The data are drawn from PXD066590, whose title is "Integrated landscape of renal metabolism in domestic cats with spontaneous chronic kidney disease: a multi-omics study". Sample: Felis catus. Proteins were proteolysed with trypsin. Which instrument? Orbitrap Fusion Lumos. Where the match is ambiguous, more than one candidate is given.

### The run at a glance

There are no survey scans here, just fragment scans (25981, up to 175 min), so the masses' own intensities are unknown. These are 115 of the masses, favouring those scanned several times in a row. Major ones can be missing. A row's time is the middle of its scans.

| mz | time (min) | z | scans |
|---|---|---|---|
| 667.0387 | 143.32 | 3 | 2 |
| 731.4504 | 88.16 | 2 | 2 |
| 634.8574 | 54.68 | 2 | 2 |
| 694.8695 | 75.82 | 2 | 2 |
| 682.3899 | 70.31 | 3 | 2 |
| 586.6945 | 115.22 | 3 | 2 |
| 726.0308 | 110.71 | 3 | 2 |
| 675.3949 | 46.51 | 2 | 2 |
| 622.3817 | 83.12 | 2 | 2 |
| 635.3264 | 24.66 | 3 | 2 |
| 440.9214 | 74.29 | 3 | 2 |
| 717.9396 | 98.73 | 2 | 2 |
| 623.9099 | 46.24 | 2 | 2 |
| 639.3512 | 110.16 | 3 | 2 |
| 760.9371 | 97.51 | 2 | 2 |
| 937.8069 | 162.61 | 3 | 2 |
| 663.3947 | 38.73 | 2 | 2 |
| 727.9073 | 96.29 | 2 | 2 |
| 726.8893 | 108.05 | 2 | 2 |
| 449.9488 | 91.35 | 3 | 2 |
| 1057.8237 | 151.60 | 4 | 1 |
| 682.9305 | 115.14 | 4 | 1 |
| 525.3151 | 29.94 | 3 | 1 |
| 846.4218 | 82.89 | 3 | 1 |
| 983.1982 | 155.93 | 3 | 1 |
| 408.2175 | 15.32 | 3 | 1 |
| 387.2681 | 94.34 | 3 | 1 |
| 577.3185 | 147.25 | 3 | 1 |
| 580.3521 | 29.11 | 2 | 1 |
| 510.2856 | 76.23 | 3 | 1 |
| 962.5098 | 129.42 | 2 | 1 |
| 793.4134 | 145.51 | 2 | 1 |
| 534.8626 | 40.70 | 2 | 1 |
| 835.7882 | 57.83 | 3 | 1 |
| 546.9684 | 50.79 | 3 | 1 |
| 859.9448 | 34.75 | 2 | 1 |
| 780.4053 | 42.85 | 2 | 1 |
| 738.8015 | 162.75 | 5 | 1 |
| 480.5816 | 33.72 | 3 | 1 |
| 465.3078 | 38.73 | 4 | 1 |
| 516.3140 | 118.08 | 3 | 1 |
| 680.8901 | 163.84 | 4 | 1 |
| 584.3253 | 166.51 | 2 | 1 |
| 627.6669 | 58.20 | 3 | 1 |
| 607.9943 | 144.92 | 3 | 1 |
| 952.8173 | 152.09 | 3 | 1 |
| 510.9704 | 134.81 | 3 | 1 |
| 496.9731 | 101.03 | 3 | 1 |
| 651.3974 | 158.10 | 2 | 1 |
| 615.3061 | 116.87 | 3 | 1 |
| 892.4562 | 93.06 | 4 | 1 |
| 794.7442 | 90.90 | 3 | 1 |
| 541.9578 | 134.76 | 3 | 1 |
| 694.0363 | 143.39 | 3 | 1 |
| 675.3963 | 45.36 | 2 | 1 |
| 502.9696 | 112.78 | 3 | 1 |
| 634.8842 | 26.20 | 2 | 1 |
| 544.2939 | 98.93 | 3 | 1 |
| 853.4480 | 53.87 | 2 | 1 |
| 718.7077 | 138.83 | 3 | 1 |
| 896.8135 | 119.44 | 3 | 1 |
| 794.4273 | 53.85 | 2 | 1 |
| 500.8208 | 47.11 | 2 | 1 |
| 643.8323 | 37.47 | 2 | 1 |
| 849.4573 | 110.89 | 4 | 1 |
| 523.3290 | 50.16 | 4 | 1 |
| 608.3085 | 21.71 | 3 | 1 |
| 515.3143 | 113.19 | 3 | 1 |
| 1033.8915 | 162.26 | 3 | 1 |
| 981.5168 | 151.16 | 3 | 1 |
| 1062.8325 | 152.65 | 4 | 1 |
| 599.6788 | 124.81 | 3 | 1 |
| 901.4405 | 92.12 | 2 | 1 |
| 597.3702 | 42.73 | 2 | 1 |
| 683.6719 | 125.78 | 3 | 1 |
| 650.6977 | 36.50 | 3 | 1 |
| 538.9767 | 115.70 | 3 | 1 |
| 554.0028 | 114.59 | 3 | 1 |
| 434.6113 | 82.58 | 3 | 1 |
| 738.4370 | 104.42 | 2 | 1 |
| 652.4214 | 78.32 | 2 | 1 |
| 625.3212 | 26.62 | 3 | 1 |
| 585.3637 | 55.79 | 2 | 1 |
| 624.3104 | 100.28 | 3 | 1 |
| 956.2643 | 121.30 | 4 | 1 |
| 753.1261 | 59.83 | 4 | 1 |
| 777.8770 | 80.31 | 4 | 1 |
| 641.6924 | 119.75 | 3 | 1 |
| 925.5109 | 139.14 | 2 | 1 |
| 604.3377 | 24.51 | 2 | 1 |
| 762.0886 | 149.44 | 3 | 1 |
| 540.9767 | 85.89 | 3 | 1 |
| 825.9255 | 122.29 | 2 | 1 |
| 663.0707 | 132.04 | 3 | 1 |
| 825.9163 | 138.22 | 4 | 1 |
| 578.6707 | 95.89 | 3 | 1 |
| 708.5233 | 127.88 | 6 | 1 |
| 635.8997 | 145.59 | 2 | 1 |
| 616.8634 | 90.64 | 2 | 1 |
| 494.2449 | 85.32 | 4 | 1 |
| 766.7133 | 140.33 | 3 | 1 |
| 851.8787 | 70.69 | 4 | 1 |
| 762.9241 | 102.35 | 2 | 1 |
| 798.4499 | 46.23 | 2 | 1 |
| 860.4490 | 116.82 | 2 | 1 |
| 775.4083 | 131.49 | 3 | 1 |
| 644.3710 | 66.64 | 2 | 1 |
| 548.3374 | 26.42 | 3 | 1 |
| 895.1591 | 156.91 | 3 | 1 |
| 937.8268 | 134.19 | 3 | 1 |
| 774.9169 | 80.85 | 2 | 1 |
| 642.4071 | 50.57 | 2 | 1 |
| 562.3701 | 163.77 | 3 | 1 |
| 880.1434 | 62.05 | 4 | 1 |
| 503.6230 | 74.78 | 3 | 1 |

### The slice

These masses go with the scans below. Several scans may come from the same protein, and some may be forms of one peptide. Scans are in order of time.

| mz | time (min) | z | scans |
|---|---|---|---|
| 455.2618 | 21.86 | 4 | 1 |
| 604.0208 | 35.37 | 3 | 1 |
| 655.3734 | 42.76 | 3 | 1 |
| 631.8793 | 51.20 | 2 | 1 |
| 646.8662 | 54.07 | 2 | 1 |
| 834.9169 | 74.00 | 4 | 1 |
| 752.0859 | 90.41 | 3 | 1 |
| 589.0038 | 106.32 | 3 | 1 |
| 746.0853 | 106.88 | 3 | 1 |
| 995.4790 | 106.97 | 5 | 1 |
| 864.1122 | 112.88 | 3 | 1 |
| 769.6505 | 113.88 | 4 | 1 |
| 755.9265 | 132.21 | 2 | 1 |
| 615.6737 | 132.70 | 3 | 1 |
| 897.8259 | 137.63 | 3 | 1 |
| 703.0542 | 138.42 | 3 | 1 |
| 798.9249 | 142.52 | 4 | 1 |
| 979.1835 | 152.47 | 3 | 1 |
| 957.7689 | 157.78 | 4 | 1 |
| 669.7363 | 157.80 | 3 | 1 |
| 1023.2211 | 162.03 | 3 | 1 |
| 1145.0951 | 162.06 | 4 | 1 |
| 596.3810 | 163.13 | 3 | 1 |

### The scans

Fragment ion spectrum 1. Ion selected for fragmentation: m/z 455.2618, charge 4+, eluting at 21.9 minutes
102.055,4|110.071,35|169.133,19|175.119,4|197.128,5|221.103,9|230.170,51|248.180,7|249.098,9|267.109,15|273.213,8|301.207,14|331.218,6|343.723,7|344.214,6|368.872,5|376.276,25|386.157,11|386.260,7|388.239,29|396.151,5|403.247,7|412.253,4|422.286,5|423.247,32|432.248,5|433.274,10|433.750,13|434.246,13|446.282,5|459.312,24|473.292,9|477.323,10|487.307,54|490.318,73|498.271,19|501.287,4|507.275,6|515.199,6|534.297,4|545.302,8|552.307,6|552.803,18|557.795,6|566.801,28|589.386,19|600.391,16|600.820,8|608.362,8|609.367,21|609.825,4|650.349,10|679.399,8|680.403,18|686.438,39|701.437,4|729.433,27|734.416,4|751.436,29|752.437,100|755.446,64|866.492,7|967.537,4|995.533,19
Interpreted peaks: 376.276 -> y1 | 490.318 -> y2 | 589.386 -> y3 | 686.438 -> y4 | 343.723 -> y4^2 | 412.253 -> y5^2 | 545.302 -> y7^2 | 609.825 -> y8^2 | 331.218 -> b1 | 388.239 -> b2 | 487.307 -> b3 | 600.391 -> b4 | 729.433 -> b5 | 866.492 -> b6 | 433.750 -> b6^2 | 995.533 -> b7 | 498.271 -> b7^2 | 566.801 -> b8^2 | 473.292 -> y2-17 | 600.820 -> y8-18^2 | 557.795 -> b8-18^2 | 459.312 -> a3 | 701.437 -> a5 | 967.537 -> a7 | 169.133 -> int PV-28 | 197.128 -> int PV | 249.098 -> int EH-18 | 267.109 -> int EH | 396.151 -> int EHE | 102.055 -> immonium E | 110.071 -> immonium H | 230.170 -> tag ion
ID: (+229.16)-TGVIEHEHPVNK(+229.16)
P(correct): 99%
Protein: PID domain-containing protein (DAB2, A0ABI8A4X8)

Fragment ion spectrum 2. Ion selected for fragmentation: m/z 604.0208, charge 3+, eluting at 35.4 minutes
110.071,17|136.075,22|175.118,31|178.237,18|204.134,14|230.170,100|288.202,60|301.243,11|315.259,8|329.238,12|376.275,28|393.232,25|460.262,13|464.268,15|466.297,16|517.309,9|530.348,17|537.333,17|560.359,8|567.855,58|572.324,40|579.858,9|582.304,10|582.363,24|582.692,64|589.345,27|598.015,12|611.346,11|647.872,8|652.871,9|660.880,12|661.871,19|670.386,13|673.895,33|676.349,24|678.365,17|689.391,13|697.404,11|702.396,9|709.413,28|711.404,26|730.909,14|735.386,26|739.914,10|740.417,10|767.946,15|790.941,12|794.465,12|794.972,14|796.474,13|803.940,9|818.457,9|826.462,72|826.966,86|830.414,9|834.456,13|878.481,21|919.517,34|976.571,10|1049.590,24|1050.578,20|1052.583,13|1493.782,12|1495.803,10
Interpreted peaks: 175.118 -> y1 | 567.855 -> y8^2 | 673.895 -> y10^2 | 709.413 -> y11^2 | 393.232 -> b1 | 464.268 -> b2 | 676.349 -> b4 | 517.309 -> b5^2 | 611.346 -> b7^2 | 661.871 -> b8^2 | 711.404 -> b9^2 | 767.946 -> b10^2 | 652.871 -> b8-18^2 | 702.396 -> b9-18^2 | 598.015 -> parent-18^3 | 136.075 -> immonium Y | 230.170 -> tag ion
ID: (+229.16)-YAPDK(+229.16)TSTVLTR
P(correct): 99%
Protein: PDZ and LIM domain protein 7 (PDLIM7, A0ABI7Y8F4)

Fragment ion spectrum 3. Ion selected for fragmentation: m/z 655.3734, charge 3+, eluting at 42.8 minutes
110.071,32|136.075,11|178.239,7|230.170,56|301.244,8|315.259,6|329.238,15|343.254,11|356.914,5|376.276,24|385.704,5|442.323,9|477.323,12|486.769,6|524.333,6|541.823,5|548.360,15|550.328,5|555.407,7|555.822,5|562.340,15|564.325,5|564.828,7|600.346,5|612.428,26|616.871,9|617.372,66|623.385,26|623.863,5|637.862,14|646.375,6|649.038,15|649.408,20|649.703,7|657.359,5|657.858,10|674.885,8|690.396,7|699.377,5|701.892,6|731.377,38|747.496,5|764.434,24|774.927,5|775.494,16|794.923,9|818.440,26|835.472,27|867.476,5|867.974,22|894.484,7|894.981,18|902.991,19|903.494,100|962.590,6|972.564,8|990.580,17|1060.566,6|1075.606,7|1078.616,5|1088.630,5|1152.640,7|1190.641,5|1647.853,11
Interpreted peaks: 376.276 -> y1 | 562.340 -> y3 | 690.396 -> y4 | 524.333 -> y5^2 | 617.372 -> y6^2 | 674.885 -> y7^2 | 774.927 -> y9^2 | 818.440 -> y10^2 | 329.238 -> b1 | 731.377 -> b5 | 637.862 -> b7^2 | 701.892 -> b8^2 | 794.923 -> b10^2 | 301.244 -> a1 | 649.703 -> parent-17^3 | 230.170 -> tag ion
ID: (+229.16)-VSAEDWK(+229.16)QGEK(+229.16)
P(correct): 99%
Protein: IgA constant region (A0A291NGR8)
Probably co-isolated: (+229.16)-IVIGYQSHADTATK(+229.16) (3+, m/z 654.71): 442.323 -> b2 | 477.323 -> y2 | 548.360 -> y3 | 555.407 -> b3 | 612.428 -> b4 | 649.408 -> y4 | 764.434 -> y5 | 775.494 -> b5 | 835.472 -> y6 | 990.580 -> b7

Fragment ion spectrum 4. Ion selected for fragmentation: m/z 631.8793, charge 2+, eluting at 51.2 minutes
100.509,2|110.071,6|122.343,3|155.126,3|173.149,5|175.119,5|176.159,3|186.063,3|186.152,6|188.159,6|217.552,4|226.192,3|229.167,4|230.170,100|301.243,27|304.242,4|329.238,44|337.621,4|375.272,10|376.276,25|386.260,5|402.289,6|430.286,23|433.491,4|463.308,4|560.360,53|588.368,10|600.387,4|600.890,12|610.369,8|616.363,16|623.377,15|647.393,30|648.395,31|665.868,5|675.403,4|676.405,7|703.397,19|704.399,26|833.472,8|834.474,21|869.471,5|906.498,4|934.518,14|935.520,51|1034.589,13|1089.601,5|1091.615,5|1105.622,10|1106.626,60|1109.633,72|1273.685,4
Interpreted peaks: 376.276 -> y1 | 463.308 -> y2 | 560.360 -> y3 | 647.393 -> y4 | 833.472 -> y5 | 934.518 -> y6 | 329.238 -> b1 | 430.286 -> b2 | 616.363 -> b3 | 703.397 -> b4 | 869.471 -> b6-18 | 301.243 -> a1 | 402.289 -> a2 | 588.368 -> a3 | 675.403 -> a4 | 230.170 -> tag ion
ID: (+229.16)-VTWSPSK(+229.16)
P(correct): 99%
Protein: IgA constant region (A0A291NGR8)

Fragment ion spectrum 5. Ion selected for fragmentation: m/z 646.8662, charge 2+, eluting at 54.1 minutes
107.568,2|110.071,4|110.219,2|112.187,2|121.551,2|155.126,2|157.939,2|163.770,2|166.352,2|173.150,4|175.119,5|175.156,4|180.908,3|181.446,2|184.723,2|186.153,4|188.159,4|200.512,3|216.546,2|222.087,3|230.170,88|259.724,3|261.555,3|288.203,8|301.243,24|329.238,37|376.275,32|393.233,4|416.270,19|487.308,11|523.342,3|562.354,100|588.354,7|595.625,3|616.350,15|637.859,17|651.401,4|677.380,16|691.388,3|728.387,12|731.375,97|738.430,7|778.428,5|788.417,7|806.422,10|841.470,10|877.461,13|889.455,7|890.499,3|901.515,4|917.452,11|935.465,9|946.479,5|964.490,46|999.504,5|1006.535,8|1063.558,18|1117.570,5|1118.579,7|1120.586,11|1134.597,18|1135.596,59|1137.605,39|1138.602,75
Compared with scan 3, the neutral mass is about 671.38 Da lighter. Recurring here: that scan's b1, b5 and y1.
Interpreted peaks: 376.275 -> y1 | 562.354 -> y2 | 677.380 -> y3 | 806.422 -> y4 | 877.461 -> y5 | 964.490 -> y6 | 329.238 -> b1 | 416.270 -> b2 | 487.308 -> b3 | 616.350 -> b4 | 731.375 -> b5 | 917.452 -> b6 | 788.417 -> y4-18 | 946.479 -> y6-18 | 301.243 -> a1 | 588.354 -> a4 | 889.455 -> a6 | 637.859 -> parent-18^2 | 230.170 -> tag ion
ID: (+229.16)-VSAEDWK(+229.16)
P(correct): 99%
Protein: IgA constant region (A0A291NGR8)

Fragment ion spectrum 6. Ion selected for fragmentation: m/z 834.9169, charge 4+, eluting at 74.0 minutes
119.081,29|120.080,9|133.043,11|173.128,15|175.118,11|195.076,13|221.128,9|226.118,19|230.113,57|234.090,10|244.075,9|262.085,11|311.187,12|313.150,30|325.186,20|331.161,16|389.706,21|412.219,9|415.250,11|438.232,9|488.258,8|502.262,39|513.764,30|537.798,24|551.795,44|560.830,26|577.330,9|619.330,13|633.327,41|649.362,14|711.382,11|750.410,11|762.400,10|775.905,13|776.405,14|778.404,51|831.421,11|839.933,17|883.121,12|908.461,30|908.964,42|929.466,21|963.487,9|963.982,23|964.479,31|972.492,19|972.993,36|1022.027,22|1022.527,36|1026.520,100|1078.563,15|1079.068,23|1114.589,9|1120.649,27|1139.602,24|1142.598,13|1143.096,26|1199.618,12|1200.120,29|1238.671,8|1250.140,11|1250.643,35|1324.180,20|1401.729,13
Interpreted peaks: 175.118 -> y1 | 577.330 -> y5 | 1120.649 -> y8 | 560.830 -> y8^2 | 711.382 -> y10^2 | 775.905 -> y11^2 | 839.933 -> y12^2 | 908.461 -> y13^2 | 972.492 -> y14^2 | 1022.027 -> y15^2 | 1078.563 -> y16^2 | 1142.598 -> y18^2 | 1199.618 -> y19^2 | 1250.140 -> y20^2 | 230.113 -> b2 | 331.161 -> b3 | 831.421 -> y12-17^2 | 963.487 -> y14-18^2 | 963.982 -> y14-17^2 | 313.150 -> b3-18 | 412.219 -> b4-18 | 120.080 -> immonium F | 133.043 -> immonium C(cam) | 776.405 -> y11^2 isotope | 908.964 -> y13^2 isotope | 964.479 -> y14-17^2 isotope | 972.993 -> y14^2 isotope | 1022.527 -> y15^2 isotope | 1079.068 -> y16^2 isotope | 1143.096 -> y18^2 isotope | 1200.120 -> y19^2 isotope
ID: TQTVC(+57.02)TFTNGALVQHQEWDGK(+229.16)ESTITR
P(correct): 99%
Protein: Fatty acid binding protein 5 (A0ABI7W789)

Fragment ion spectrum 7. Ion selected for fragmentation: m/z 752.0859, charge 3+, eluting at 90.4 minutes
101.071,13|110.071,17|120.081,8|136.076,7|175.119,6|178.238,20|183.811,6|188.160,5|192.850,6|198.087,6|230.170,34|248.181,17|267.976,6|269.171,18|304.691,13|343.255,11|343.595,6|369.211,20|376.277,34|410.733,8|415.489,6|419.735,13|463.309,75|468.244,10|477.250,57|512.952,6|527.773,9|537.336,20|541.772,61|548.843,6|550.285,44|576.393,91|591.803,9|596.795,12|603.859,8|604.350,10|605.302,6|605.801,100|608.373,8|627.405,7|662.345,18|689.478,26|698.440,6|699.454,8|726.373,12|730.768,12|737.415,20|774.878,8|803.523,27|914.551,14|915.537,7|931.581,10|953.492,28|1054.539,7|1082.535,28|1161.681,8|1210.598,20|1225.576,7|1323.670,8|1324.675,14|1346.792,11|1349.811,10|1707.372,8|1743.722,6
Interpreted peaks: 376.277 -> y1 | 463.309 -> y2 | 576.393 -> y3 | 689.478 -> y4 | 803.523 -> y5 | 931.581 -> y6 | 343.255 -> b1 | 537.336 -> b3 | 269.171 -> b3^2 | 608.373 -> b4 | 304.691 -> b4^2 | 737.415 -> b5 | 369.211 -> b5^2 | 419.735 -> b6^2 | 953.492 -> b7 | 477.250 -> b7^2 | 1082.535 -> b8 | 541.772 -> b8^2 | 1210.598 -> b9 | 605.801 -> b9^2 | 1323.670 -> b10 | 662.345 -> b10^2 | 726.373 -> b11^2 | 914.551 -> y6-17 | 410.733 -> b6-18^2 | 468.244 -> b7-18^2 | 596.795 -> b9-18^2 | 774.878 -> b12-17^2 | 1054.539 -> a8 | 101.071 -> immonium Q | 110.071 -> immonium H | 230.170 -> tag ion
ID: (+229.16)-LGHAETDEQLQNIISK(+229.16)
P(correct): 99%
Protein: Ecm29 proteasome adaptor and scaffold (ECPAS, A0ABI7WG39)

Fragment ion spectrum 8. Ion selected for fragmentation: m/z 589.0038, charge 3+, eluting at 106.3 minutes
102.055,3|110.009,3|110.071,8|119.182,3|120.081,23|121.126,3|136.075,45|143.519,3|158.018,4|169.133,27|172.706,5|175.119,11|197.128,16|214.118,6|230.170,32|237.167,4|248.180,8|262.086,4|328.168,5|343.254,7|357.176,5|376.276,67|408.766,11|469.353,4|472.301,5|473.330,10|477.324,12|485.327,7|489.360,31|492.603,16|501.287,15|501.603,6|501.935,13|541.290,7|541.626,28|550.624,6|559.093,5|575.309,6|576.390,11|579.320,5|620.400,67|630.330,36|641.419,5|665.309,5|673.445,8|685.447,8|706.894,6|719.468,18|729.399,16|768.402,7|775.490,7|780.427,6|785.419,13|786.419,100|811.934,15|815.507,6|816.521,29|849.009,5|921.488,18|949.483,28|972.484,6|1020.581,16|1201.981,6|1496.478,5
Interpreted peaks: 376.276 -> y1 | 489.360 -> y2 | 620.400 -> y3 | 719.468 -> y4 | 816.521 -> y5 | 408.766 -> y5^2 | 501.287 -> b3 | 630.330 -> b4 | 729.399 -> b5 | 786.419 -> b6 | 949.483 -> b7 | 768.402 -> b6-18 | 921.488 -> a7 | 169.133 -> int PV-28 | 197.128 -> int PV | 328.168 -> int PVM | 102.055 -> immonium E | 136.075 -> immonium Y | 230.170 -> tag ion
ID: (+229.16)-AAEEVGYPVMIK(+229.16)
P(correct): 99%
Protein: Acetyl-CoA carboxylase 1 (ACACA, A0ABI8ACI9)

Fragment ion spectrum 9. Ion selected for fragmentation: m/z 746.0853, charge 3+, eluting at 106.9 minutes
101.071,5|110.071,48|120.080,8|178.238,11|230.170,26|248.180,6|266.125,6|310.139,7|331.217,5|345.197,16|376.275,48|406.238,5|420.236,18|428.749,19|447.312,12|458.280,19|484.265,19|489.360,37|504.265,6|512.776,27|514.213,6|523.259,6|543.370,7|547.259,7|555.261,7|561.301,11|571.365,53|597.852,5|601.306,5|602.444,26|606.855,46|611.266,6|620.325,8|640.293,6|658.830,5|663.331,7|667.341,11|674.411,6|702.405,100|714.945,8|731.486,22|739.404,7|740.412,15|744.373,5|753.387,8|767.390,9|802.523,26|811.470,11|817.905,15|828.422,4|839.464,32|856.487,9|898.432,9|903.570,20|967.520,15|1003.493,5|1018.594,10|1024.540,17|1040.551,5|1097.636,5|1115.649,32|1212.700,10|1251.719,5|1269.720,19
Interpreted peaks: 376.275 -> y1 | 489.360 -> y2 | 602.444 -> y3 | 731.486 -> y4 | 802.523 -> y5 | 903.570 -> y6 | 1018.594 -> y7 | 1115.649 -> y8 | 1212.700 -> y9 | 606.855 -> y9^2 | 1269.720 -> y10 | 345.197 -> b1 | 458.280 -> b2 | 571.365 -> b3 | 702.405 -> b4 | 839.464 -> b5 | 420.236 -> b5^2 | 967.520 -> b6 | 484.265 -> b6^2 | 1024.540 -> b7 | 512.776 -> b7^2 | 561.301 -> b8^2 | 667.341 -> b10^2 | 753.387 -> b12^2 | 817.905 -> b13^2 | 1097.636 -> y8-18 | 597.852 -> y9-18^2 | 1251.719 -> y10-18 | 504.265 -> b7-17^2 | 658.830 -> b10-17^2 | 744.373 -> b12-18^2 | 543.370 -> a3 | 674.411 -> a4 | 811.470 -> a5 | 740.412 -> parent-17^3 | 266.125 -> int HQ | 310.139 -> int PPD | 514.213 -> int PDTAE | 611.266 -> int PPDTAE | 101.071 -> immonium Q | 110.071 -> immonium H | 230.170 -> tag ion
ID: (+229.16)-DLLMHQGPPDTAEIIK(+229.16)
P(correct): 99%
Protein: Alpha-ketoglutarate dehydrogenase subunit 4 (KGD4, A0ABI7XYJ1)

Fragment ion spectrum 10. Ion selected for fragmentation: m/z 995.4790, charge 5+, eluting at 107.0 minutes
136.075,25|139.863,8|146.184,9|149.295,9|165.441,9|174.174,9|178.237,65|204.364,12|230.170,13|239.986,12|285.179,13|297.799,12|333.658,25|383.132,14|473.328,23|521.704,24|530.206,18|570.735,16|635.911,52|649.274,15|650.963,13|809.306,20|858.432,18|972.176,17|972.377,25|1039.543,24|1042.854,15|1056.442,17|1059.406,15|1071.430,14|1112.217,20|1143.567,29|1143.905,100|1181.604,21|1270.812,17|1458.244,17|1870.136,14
Interpreted peaks: 473.328 -> y2 | 1270.812 -> y7 | 635.911 -> y7^2 | 1181.604 -> y17^2 | 1458.244 -> y21^2 | 1143.905 -> y26^3 | 649.274 -> b4 | 809.306 -> b5 | 972.377 -> b6 | 1059.406 -> b7 | 136.075 -> immonium Y | 230.170 -> tag ion
ID: (+229.16)-DSC(+57.02)GC(+57.02)YSVSSVLPGC(+57.02)AEPWNRGEN(+0.98)FSC(+57.02)TASHPELK(+229.16)TPK(+229.16)
P(correct): 25%
Alternative assignments: (+229.16)-DSC(+57.02)GC(+57.02)YSVSSVLPGC(+57.02)AEPWN(+0.98)RGENFSC(+57.02)TASHPELK(+229.16)TPK(+229.16), 20%; (+229.16)-DSC(+57.02)GC(+57.02)YSVSSVLPGC(+57.02)AEPWNRGENFSC(+57.02)TASHPELK(+229.16)TPK(+229.16) selected as M+1, 10%; something unlisted, 45%
Protein: IgA constant region (A0A291NGR8), if the peptide is right

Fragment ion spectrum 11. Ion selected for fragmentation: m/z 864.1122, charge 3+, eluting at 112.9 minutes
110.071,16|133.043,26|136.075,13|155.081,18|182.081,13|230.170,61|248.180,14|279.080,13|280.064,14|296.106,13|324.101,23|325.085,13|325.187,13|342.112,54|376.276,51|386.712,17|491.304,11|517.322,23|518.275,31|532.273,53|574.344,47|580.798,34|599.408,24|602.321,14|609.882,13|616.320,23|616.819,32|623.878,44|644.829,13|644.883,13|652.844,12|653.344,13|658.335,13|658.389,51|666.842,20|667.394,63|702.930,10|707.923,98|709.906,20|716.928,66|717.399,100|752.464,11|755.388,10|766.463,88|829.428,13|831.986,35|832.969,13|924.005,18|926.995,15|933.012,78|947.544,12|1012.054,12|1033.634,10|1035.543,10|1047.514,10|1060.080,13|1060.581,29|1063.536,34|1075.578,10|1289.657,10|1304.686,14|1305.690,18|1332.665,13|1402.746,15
Interpreted peaks: 182.081 -> y1 | 342.112 -> y2 | 599.408 -> b4 | 1033.634 -> b8 | 517.322 -> b8^2 | 574.344 -> b9^2 | 623.878 -> b10^2 | 667.394 -> b11^2 | 716.928 -> b12^2 | 766.463 -> b13^2 | 831.986 -> b14^2 | 933.012 -> b16^2 | 1075.578 -> b19^2 | 324.101 -> y2-18 | 658.389 -> b11-18^2 | 707.923 -> b12-18^2 | 924.005 -> b16-18^2 | 110.071 -> immonium H | 133.043 -> immonium C(cam) | 136.075 -> immonium Y | 230.170 -> tag ion
ID: LAGK(+229.16)PTHVNVSVVMSDVEGVC(+57.02)Y
P(correct): 99%
Protein: IgA constant region (A0A291NGR8)

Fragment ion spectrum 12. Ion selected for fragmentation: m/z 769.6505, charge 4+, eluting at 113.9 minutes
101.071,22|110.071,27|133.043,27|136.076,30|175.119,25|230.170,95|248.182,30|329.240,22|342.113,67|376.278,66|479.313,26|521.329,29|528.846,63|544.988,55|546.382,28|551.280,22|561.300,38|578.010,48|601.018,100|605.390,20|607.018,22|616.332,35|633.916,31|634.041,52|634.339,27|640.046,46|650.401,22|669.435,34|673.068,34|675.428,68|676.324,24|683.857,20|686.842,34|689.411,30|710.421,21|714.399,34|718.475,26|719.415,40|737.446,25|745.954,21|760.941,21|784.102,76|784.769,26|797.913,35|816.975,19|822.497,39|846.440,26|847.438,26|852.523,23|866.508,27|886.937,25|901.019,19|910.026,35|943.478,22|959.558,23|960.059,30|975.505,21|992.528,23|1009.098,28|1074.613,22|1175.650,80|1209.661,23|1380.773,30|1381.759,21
Compared with scan 11, the neutral mass is about 485.26 Da heavier. The peaks in common include scan 11's y2. Shifted by that mass, divided by the ion's charge: that scan's b9^2 to 816.975 (b13^2 here), b10^2 to 866.508 (b14^2 here), b11^2 to 910.026 (b15^2 here), b12^2 to 959.558 (b16^2 here), b13^2 to 1009.098 (b17^2 here).
Interpreted peaks: 342.113 -> y2 | 710.421 -> b11^2 | 816.975 -> b13^2 | 544.988 -> b13^3 | 866.508 -> b14^2 | 578.010 -> b14^3 | 910.026 -> b15^2 | 607.018 -> b15^3 | 959.558 -> b16^2 | 640.046 -> b16^3 | 1009.098 -> b17^2 | 673.068 -> b17^3 | 1074.613 -> b18^2 | 1175.650 -> b20^2 | 784.102 -> b20^3 | 901.019 -> b15-18^2 | 110.071 -> immonium H | 133.043 -> immonium C(cam) | 136.076 -> immonium Y | 230.170 -> tag ion | 960.059 -> b16^2 isotope
ID: TIDRLAGK(+229.16)PTHVNVSVVMSDVEGVC(+57.02)Y
P(correct): 90%
Protein: IgA constant region (A0A291NGR8)

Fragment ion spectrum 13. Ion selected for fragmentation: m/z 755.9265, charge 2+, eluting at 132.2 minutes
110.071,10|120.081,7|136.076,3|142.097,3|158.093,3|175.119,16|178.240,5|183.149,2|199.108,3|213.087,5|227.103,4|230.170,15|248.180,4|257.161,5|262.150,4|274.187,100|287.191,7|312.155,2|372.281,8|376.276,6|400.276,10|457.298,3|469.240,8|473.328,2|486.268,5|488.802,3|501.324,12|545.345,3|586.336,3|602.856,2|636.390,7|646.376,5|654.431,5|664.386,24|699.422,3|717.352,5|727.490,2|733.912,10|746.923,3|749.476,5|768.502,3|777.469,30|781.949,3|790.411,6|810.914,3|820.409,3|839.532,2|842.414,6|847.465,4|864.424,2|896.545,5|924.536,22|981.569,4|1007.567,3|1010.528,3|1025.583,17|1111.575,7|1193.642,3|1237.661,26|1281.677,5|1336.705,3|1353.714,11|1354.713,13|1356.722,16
Interpreted peaks: 175.119 -> y1 | 274.187 -> y2 | 486.268 -> y4 | 847.465 -> y7 | 1010.528 -> y8 | 1111.575 -> y9 | 287.191 -> b1 | 400.276 -> b2 | 501.324 -> b3 | 664.386 -> b4 | 777.469 -> b5 | 924.536 -> b6 | 1025.583 -> b7 | 1237.661 -> b9 | 158.093 -> y1-17 | 257.161 -> y2-17 | 469.240 -> y4-17 | 717.352 -> y6-17 | 646.376 -> b4-18 | 1007.567 -> b7-18 | 372.281 -> a2 | 473.328 -> a3 | 636.390 -> a4 | 749.476 -> a5 | 896.545 -> a6 | 746.923 -> parent-18^2 | 199.108 -> int TP | 213.087 -> int PD | 312.155 -> int PDV | 120.081 -> immonium F | 136.076 -> immonium Y | 230.170 -> tag ion
ID: (+229.16)-GLTYLFTPDVR
P(correct): 99%
Protein: Transporter (SLC6A18, A0ABI7VSZ6)

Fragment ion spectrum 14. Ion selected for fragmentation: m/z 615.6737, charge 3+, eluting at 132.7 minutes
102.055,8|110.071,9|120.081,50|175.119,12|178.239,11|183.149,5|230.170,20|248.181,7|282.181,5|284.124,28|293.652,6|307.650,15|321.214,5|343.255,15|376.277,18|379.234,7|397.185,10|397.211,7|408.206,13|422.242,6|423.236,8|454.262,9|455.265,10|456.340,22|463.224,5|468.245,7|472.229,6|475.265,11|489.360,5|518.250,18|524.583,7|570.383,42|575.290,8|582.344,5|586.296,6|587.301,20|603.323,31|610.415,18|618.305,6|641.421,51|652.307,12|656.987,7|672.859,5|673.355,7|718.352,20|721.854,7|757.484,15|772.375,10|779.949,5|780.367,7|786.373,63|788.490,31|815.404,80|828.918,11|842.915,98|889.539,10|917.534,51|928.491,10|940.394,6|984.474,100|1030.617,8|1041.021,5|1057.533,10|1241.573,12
Interpreted peaks: 175.119 -> y1 | 475.265 -> y4 | 603.323 -> y5 | 718.352 -> y6 | 815.404 -> y7 | 408.206 -> y7^2 | 928.491 -> y8 | 1057.533 -> y9 | 343.255 -> b1 | 456.340 -> b2 | 570.383 -> b3 | 641.421 -> b4 | 788.490 -> b5 | 917.534 -> b6 | 1030.617 -> b7 | 586.296 -> y5-17 | 293.652 -> y5-17^2 | 889.539 -> a6 | 102.055 -> immonium E | 120.081 -> immonium F | 230.170 -> tag ion
ID: (+229.16)-LINAFELPDQSVNR
P(correct): 99%
Protein: Transporter (SLC6A18, A0ABI7VSZ6)

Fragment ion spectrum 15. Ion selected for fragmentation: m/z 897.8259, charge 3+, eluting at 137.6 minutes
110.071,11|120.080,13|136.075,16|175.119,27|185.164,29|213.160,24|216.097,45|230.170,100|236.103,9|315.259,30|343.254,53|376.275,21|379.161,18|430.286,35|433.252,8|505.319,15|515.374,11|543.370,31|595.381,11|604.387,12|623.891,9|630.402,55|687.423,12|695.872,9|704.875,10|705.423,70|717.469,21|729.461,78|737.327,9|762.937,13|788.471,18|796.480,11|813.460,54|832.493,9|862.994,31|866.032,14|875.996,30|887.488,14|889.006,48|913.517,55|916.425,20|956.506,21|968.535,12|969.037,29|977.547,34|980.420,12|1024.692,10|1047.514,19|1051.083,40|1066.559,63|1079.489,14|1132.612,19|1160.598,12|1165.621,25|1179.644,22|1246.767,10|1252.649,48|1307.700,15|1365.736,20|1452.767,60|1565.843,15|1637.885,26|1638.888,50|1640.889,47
Interpreted peaks: 376.275 -> y1 | 505.319 -> y2 | 604.387 -> y3 | 717.469 -> y4 | 832.493 -> y5 | 595.381 -> y6^2 | 1246.767 -> y7 | 623.891 -> y7^2 | 705.423 -> y8^2 | 762.937 -> y9^2 | 813.460 -> y10^2 | 862.994 -> y11^2 | 913.517 -> y12^2 | 977.547 -> y13^2 | 1051.083 -> y14^2 | 1132.612 -> y15^2 | 213.160 -> b2 | 1066.559 -> b9 | 968.535 -> y13-18^2 | 969.037 -> y13-17^2 | 185.164 -> a2 | 379.161 -> int SQY | 120.080 -> immonium F | 136.075 -> immonium Y | 230.170 -> tag ion
ID: LVSQYFQTVTDYGK(+229.16)DLVEK(+229.16)
P(correct): 99%
Protein: Apolipoprotein A-II (APOA2, A0ABI7XX38)

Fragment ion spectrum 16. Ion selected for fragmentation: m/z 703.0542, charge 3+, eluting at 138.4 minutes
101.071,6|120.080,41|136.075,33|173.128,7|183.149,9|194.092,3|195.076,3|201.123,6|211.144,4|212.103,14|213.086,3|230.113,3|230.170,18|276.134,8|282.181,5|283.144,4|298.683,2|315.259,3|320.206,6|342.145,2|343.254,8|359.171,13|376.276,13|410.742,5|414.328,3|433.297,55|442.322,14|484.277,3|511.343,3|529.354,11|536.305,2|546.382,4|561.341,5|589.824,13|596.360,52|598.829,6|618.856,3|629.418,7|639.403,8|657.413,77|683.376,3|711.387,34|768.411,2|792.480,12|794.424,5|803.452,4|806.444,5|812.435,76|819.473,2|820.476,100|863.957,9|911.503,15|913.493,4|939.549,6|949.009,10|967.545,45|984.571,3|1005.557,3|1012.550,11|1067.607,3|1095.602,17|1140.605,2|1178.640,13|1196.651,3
Interpreted peaks: 376.276 -> y1 | 433.297 -> y2 | 596.360 -> y3 | 298.683 -> y3^2 | 711.387 -> y4 | 812.435 -> y5 | 911.503 -> y6 | 1012.550 -> y7 | 1140.605 -> y8 | 343.254 -> b1 | 442.322 -> b2 | 529.354 -> b3 | 657.413 -> b4 | 820.476 -> b5 | 967.545 -> b6 | 1095.602 -> b7 | 1196.651 -> b8 | 794.424 -> y5-18 | 511.343 -> b3-18 | 639.403 -> b4-18 | 803.452 -> b5-17 | 1178.640 -> b8-18 | 315.259 -> a1 | 414.328 -> a2 | 629.418 -> a4 | 792.480 -> a5 | 939.549 -> a6 | 1067.607 -> a7 | 173.128 -> int TV-28 | 201.123 -> int TV | 212.103 -> int QT-18 | 230.113 -> int QT | 276.134 -> int FQ | 101.071 -> immonium Q | 120.080 -> immonium F | 136.075 -> immonium Y | 230.170 -> tag ion
ID: (+229.16)-LVSQYFQTVTDYGK(+229.16)
P(correct): 99%
Protein: Apolipoprotein A-II (APOA2, A0ABI7XX38)

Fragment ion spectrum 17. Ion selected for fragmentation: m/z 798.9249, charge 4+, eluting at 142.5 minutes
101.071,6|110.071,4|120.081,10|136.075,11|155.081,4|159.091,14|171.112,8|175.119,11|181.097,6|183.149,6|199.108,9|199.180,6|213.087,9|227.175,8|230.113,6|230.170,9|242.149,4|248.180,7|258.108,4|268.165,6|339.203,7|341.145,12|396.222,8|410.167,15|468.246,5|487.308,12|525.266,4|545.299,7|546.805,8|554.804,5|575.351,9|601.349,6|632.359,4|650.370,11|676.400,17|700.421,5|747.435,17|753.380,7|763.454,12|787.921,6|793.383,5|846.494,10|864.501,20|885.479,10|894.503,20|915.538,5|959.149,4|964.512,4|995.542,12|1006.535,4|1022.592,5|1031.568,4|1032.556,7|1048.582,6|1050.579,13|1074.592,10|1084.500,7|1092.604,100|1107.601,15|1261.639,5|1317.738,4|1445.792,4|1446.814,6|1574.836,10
Interpreted peaks: 175.119 -> y1 | 575.351 -> y5 | 676.400 -> y6 | 747.435 -> y7 | 894.503 -> y8 | 995.542 -> y9 | 1092.604 -> y10 | 546.805 -> y10^2 | 487.308 -> b2 | 650.370 -> b3 | 763.454 -> b4 | 864.501 -> b5 | 1050.579 -> b6 | 1107.601 -> b7 | 1317.738 -> b9 | 1445.792 -> b10 | 1574.836 -> b11 | 787.921 -> b11^2 | 1074.592 -> y10-18 | 632.359 -> b3-18 | 846.494 -> b5-18 | 545.299 -> b7-18^2 | 1022.592 -> a6 | 155.081 -> int GP | 171.112 -> int PT-28 | 181.097 -> int PT-18 | 199.108 -> int PT | 213.087 -> int PD | 230.113 -> int QE-28 | 242.149 -> int LQ | 258.108 -> int QE | 268.165 -> int GPL | 339.203 -> int PLQ | 341.145 -> int PDQ | 396.222 -> int GPLQ | 468.246 -> int PLQE | 101.071 -> immonium Q | 120.081 -> immonium F | 136.075 -> immonium Y | 159.091 -> immonium W | 230.170 -> tag ion
ID: EK(+229.16)YLTWGPLQEPDQSVPTFATTSVLR
P(correct): 98%
Protein: IgA constant region (A0A291NGR8)

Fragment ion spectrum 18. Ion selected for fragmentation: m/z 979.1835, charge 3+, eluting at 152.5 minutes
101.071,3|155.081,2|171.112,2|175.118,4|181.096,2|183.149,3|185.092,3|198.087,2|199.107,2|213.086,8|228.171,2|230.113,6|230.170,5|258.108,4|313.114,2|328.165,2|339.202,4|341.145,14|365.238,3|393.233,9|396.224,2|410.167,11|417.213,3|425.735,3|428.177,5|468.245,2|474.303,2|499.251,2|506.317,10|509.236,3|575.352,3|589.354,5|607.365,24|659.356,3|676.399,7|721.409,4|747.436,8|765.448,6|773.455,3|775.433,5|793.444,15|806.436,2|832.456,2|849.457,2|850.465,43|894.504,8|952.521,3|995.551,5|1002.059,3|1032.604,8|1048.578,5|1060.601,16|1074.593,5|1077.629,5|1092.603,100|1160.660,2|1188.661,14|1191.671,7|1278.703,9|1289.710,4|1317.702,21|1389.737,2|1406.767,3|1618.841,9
Compared with scan 17, this peptide measures about 257.14 Da lighter. The peaks in common include scan 17's y1, y5, y6, y7, y8, y9 and y10. Shifted by that mass: scan 17's b3 to 393.233 (b1 here), b4 to 506.317 (b2 here), b5 to 607.365 (b3 here), b6 to 793.444 (b4 here), b7 to 850.465 (b5 here).
Interpreted peaks: 175.118 -> y1 | 474.303 -> y4 | 575.352 -> y5 | 676.399 -> y6 | 747.436 -> y7 | 894.504 -> y8 | 995.551 -> y9 | 1092.603 -> y10 | 1191.671 -> y11 | 1278.703 -> y12 | 1406.767 -> y13 | 1618.841 -> y15 | 393.233 -> b1 | 506.317 -> b2 | 607.365 -> b3 | 793.444 -> b4 | 850.465 -> b5 | 1060.601 -> b7 | 1188.661 -> b8 | 1317.702 -> b9 | 1074.593 -> y10-18 | 1389.737 -> y13-17 | 589.354 -> b3-18 | 775.433 -> b4-18 | 832.456 -> b5-18 | 365.238 -> a1 | 765.448 -> a4 | 1032.604 -> a7 | 1160.660 -> a8 | 1289.710 -> a9 | 155.081 -> int GP | 171.112 -> int PT-28 | 181.096 -> int PT-18 | 185.092 -> int PD-28 | 199.107 -> int PT | 213.086 -> int PD | 230.113 -> int QE-28 | 258.108 -> int QE | 339.202 -> int PLQ | 341.145 -> int PDQ | 396.224 -> int GPLQ | 417.213 -> int PTFA | 428.177 -> int PDQS | 468.245 -> int PLQE | 101.071 -> immonium Q | 230.170 -> tag ion
ID: (+229.16)-YLTWGPLQEPDQSVPTFATTSVLR
P(correct): 99%
Protein: IgA constant region (A0A291NGR8)

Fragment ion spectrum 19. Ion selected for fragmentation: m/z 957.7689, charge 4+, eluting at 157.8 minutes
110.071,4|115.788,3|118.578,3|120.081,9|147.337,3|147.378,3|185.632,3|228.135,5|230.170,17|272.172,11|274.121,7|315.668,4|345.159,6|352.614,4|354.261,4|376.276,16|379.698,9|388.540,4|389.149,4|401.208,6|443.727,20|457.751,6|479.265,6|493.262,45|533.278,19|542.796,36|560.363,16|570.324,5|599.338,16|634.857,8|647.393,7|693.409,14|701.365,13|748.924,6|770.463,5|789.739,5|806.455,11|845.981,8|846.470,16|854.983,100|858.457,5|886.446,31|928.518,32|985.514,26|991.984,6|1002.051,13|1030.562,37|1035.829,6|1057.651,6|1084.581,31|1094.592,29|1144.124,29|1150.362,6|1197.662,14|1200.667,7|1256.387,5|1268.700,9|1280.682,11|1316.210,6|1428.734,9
Against scan 4, this peptide measures about 2565.30 Da heavier. Shared peaks include scan 4's y1, y3 and y4.
Interpreted peaks: 376.276 -> y1 | 560.363 -> y3 | 647.393 -> y4 | 693.409 -> y10^2 | 806.455 -> y12^2 | 854.983 -> y13^2 | 570.324 -> y13^3 | 928.518 -> y14^2 | 1002.051 -> y15^2 | 1030.562 -> y16^2 | 1094.592 -> y17^2 | 1144.124 -> y18^2 | 1200.667 -> y19^2 | 1280.682 -> y20^2 | 1316.210 -> y21^2 | 533.278 -> b3 | 701.365 -> b5 | 886.446 -> b7 | 985.514 -> b8 | 1084.581 -> b9 | 1197.662 -> b10 | 1268.700 -> b11 | 1428.734 -> b12 | 272.172 -> y3-17^2 | 748.924 -> y11-18^2 | 845.981 -> y13-18^2 | 846.470 -> y13-17^2 | 858.457 -> a7 | 228.135 -> int QV | 274.121 -> int C(+57.02)L | 345.159 -> int IAC(+57.02) | 120.081 -> immonium F | 230.170 -> tag ion
ID: (+229.16)-TSDPAGQVVIAC(+57.02)LVQGFFPPEPVRVTWSPSK(+229.16)
P(correct): 99%
Protein: a variant or close relative of IgA constant region (A0A291NGR8)

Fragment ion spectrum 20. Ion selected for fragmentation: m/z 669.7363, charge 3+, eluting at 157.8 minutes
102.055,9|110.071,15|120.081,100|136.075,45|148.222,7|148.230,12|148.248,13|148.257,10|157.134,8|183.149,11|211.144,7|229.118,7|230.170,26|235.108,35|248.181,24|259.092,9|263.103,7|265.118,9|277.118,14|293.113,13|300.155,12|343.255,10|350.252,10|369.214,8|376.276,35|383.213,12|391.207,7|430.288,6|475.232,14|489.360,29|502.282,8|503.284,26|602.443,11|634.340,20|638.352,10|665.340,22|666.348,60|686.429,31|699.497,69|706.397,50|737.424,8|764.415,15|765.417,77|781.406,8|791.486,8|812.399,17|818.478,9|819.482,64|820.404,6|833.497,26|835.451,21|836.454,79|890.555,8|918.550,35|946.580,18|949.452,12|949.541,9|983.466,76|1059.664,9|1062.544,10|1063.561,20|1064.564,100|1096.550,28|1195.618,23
Interpreted peaks: 376.276 -> y1 | 489.360 -> y2 | 602.443 -> y3 | 699.497 -> y4 | 350.252 -> y4^2 | 634.340 -> b3 | 781.406 -> b4 | 983.466 -> b6 | 1096.550 -> b7 | 1195.618 -> b8 | 102.055 -> immonium E | 120.081 -> immonium F | 230.170 -> tag ion
ID: (+229.16)-FQEFSDIVIPLIK(+229.16)
P(correct): 99%
Protein: Ecm29 proteasome adaptor and scaffold (ECPAS, A0ABI7WG39)

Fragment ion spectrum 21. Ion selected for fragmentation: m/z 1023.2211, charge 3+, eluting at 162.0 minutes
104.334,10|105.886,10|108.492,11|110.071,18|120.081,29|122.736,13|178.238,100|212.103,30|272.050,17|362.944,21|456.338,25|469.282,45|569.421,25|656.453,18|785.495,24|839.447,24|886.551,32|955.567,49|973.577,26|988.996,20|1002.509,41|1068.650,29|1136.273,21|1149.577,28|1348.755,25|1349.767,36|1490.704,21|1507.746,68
Interpreted peaks: 839.447 -> y7 | 1002.509 -> y8 | 1149.577 -> y9 | 1507.746 -> y12 | 456.338 -> b2 | 569.421 -> b3 | 656.453 -> b4 | 785.495 -> b5 | 886.551 -> b6 | 973.577 -> b7 | 1348.755 -> b10 | 1490.704 -> y12-17 | 955.567 -> b7-18 | 1068.650 -> b8-18 | 212.103 -> int PN | 110.071 -> immonium H | 120.081 -> immonium F | 1349.767 -> b10 isotope
ID: (+229.16)-LILSETSIFDVLPNFFYHSNQVVR
P(correct): 90%
Protein: Acetyl-CoA carboxylase 1 (ACACA, A0ABI8ACI9)

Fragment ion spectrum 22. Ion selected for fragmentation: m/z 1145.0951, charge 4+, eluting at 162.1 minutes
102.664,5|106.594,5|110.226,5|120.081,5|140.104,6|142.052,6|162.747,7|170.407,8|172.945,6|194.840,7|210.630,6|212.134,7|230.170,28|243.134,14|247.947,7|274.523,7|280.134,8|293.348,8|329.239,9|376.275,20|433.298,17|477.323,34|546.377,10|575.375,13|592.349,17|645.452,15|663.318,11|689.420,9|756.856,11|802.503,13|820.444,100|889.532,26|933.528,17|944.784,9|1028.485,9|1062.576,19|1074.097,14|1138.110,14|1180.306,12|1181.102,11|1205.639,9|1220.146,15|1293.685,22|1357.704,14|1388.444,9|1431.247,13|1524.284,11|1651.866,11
Interpreted peaks: 376.275 -> y1 | 477.323 -> y2 | 592.349 -> y3 | 820.444 -> y5 | 933.528 -> y6 | 1062.576 -> y7 | 329.239 -> b1 | 575.375 -> b3 | 689.420 -> b5 | 802.503 -> b6 | 889.532 -> b7 | 1138.110 -> b17^2 | 243.134 -> int EI | 120.081 -> immonium F | 230.170 -> tag ion
ID: (+229.16)-VFVGGLSPDTSEEQIK(+229.16)EYFGAFGEIENIELPMDTK(+229.16)
P(correct): 90%
Protein: RRM domain-containing protein (HNRNPDL, A0ABI7Z3V7)

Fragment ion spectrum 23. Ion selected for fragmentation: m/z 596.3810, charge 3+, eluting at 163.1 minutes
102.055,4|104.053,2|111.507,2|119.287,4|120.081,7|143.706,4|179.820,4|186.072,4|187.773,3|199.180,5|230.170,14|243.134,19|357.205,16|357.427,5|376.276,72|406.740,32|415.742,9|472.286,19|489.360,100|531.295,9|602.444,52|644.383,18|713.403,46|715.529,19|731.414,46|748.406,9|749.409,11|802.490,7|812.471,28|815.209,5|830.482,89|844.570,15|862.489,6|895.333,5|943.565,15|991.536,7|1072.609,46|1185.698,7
Interpreted peaks: 376.276 -> y1 | 489.360 -> y2 | 602.444 -> y3 | 715.529 -> y4 | 844.570 -> y5 | 531.295 -> b3 | 644.383 -> b4 | 731.414 -> b5 | 830.482 -> b6 | 943.565 -> b7 | 1072.609 -> b8 | 1185.698 -> b9 | 713.403 -> b5-18 | 812.471 -> b6-18 | 802.490 -> a6 | 243.134 -> int IE | 102.055 -> immonium E | 230.170 -> tag ion
ID: (+229.16)-TEALSVIELLLK(+229.16)
P(correct): 99%
Protein: Ecm29 proteasome adaptor and scaffold (ECPAS, A0ABI7WG39)

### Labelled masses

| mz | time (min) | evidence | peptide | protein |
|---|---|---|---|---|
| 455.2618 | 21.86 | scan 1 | (+229.16)-TGVIEHEHPVNK(+229.16) | DAB2 |
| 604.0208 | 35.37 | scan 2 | (+229.16)-YAPDK(+229.16)TSTVLTR | PDLIM7 |
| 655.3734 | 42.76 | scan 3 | (+229.16)-VSAEDWK(+229.16)QGEK(+229.16) | IgA constant region (A0A291NGR8) |
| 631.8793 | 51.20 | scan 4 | (+229.16)-VTWSPSK(+229.16) | IgA constant region (A0A291NGR8) |
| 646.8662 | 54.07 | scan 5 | (+229.16)-VSAEDWK(+229.16) | IgA constant region (A0A291NGR8) |
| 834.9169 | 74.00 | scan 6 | TQTVC(+57.02)TFTNGALVQHQEWDGK(+229.16)ESTITR | Fatty acid binding protein 5 (A0ABI7W789) |
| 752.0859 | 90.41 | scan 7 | (+229.16)-LGHAETDEQLQNIISK(+229.16) | ECPAS |
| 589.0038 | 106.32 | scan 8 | (+229.16)-AAEEVGYPVMIK(+229.16) | ACACA |
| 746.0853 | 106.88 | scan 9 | (+229.16)-DLLMHQGPPDTAEIIK(+229.16) | KGD4 |
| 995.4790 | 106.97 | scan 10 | (+229.16)-DSC(+57.02)GC(+57.02)YSVSSVLPGC(+57.02)AEPWNRGEN(+0.98)FSC(+57.02)TASHPELK(+229.16)TPK(+229.16) (only a guess) | IgA constant region (A0A291NGR8), if the peptide is right |
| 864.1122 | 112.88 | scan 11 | LAGK(+229.16)PTHVNVSVVMSDVEGVC(+57.02)Y | IgA constant region (A0A291NGR8) |
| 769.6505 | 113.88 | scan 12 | TIDRLAGK(+229.16)PTHVNVSVVMSDVEGVC(+57.02)Y | IgA constant region (A0A291NGR8) |
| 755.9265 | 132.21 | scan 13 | (+229.16)-GLTYLFTPDVR | SLC6A18 |
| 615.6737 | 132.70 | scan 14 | (+229.16)-LINAFELPDQSVNR | SLC6A18 |
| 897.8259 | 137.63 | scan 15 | LVSQYFQTVTDYGK(+229.16)DLVEK(+229.16) | APOA2 |
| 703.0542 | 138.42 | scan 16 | (+229.16)-LVSQYFQTVTDYGK(+229.16) | APOA2 |
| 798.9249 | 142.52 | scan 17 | EK(+229.16)YLTWGPLQEPDQSVPTFATTSVLR | IgA constant region (A0A291NGR8) |
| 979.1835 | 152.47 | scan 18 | (+229.16)-YLTWGPLQEPDQSVPTFATTSVLR | IgA constant region (A0A291NGR8) |
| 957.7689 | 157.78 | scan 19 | (+229.16)-TSDPAGQVVIAC(+57.02)LVQGFFPPEPVRVTWSPSK(+229.16) | a variant or close relative of IgA constant region (A0A291NGR8) |
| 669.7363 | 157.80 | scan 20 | (+229.16)-FQEFSDIVIPLIK(+229.16) | ECPAS |
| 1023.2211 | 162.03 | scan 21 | (+229.16)-LILSETSIFDVLPNFFYHSNQVVR | ACACA |
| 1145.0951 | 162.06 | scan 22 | (+229.16)-VFVGGLSPDTSEEQIK(+229.16)EYFGAFGEIENIELPMDTK(+229.16) | HNRNPDL |
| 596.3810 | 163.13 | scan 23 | (+229.16)-TEALSVIELLLK(+229.16) | ECPAS |

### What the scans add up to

- Scans 3, 4, 5, 11, 12, 17, 18 and 19: 8 peptides of IgA constant region (A0A291NGR8) or of its close relatives. Scan 10 may belong here too.
- Scans 7, 20 and 23: 3 peptides of Ecm29 proteasome adaptor and scaffold (ECPAS, A0ABI7WG39). These scans cover residues 23-38, 1651-1663 and 1785-1796 of its 1845 residues.
- Scans 8 and 21: 2 peptides of Acetyl-CoA carboxylase 1 (ACACA, A0ABI8ACI9). These scans cover residues 339-350 and 1162-1185 of its 2385 residues.
- Scans 13 and 14: 2 peptides of Transporter (SLC6A18, A0ABI7VSZ6). These scans cover residues 236-246 and 330-343 of its 609 residues.
- Scans 15 and 16: 2 peptides of Apolipoprotein A-II (APOA2, A0ABI7XX38). These scans cover residues 33-51 of its 82 residues.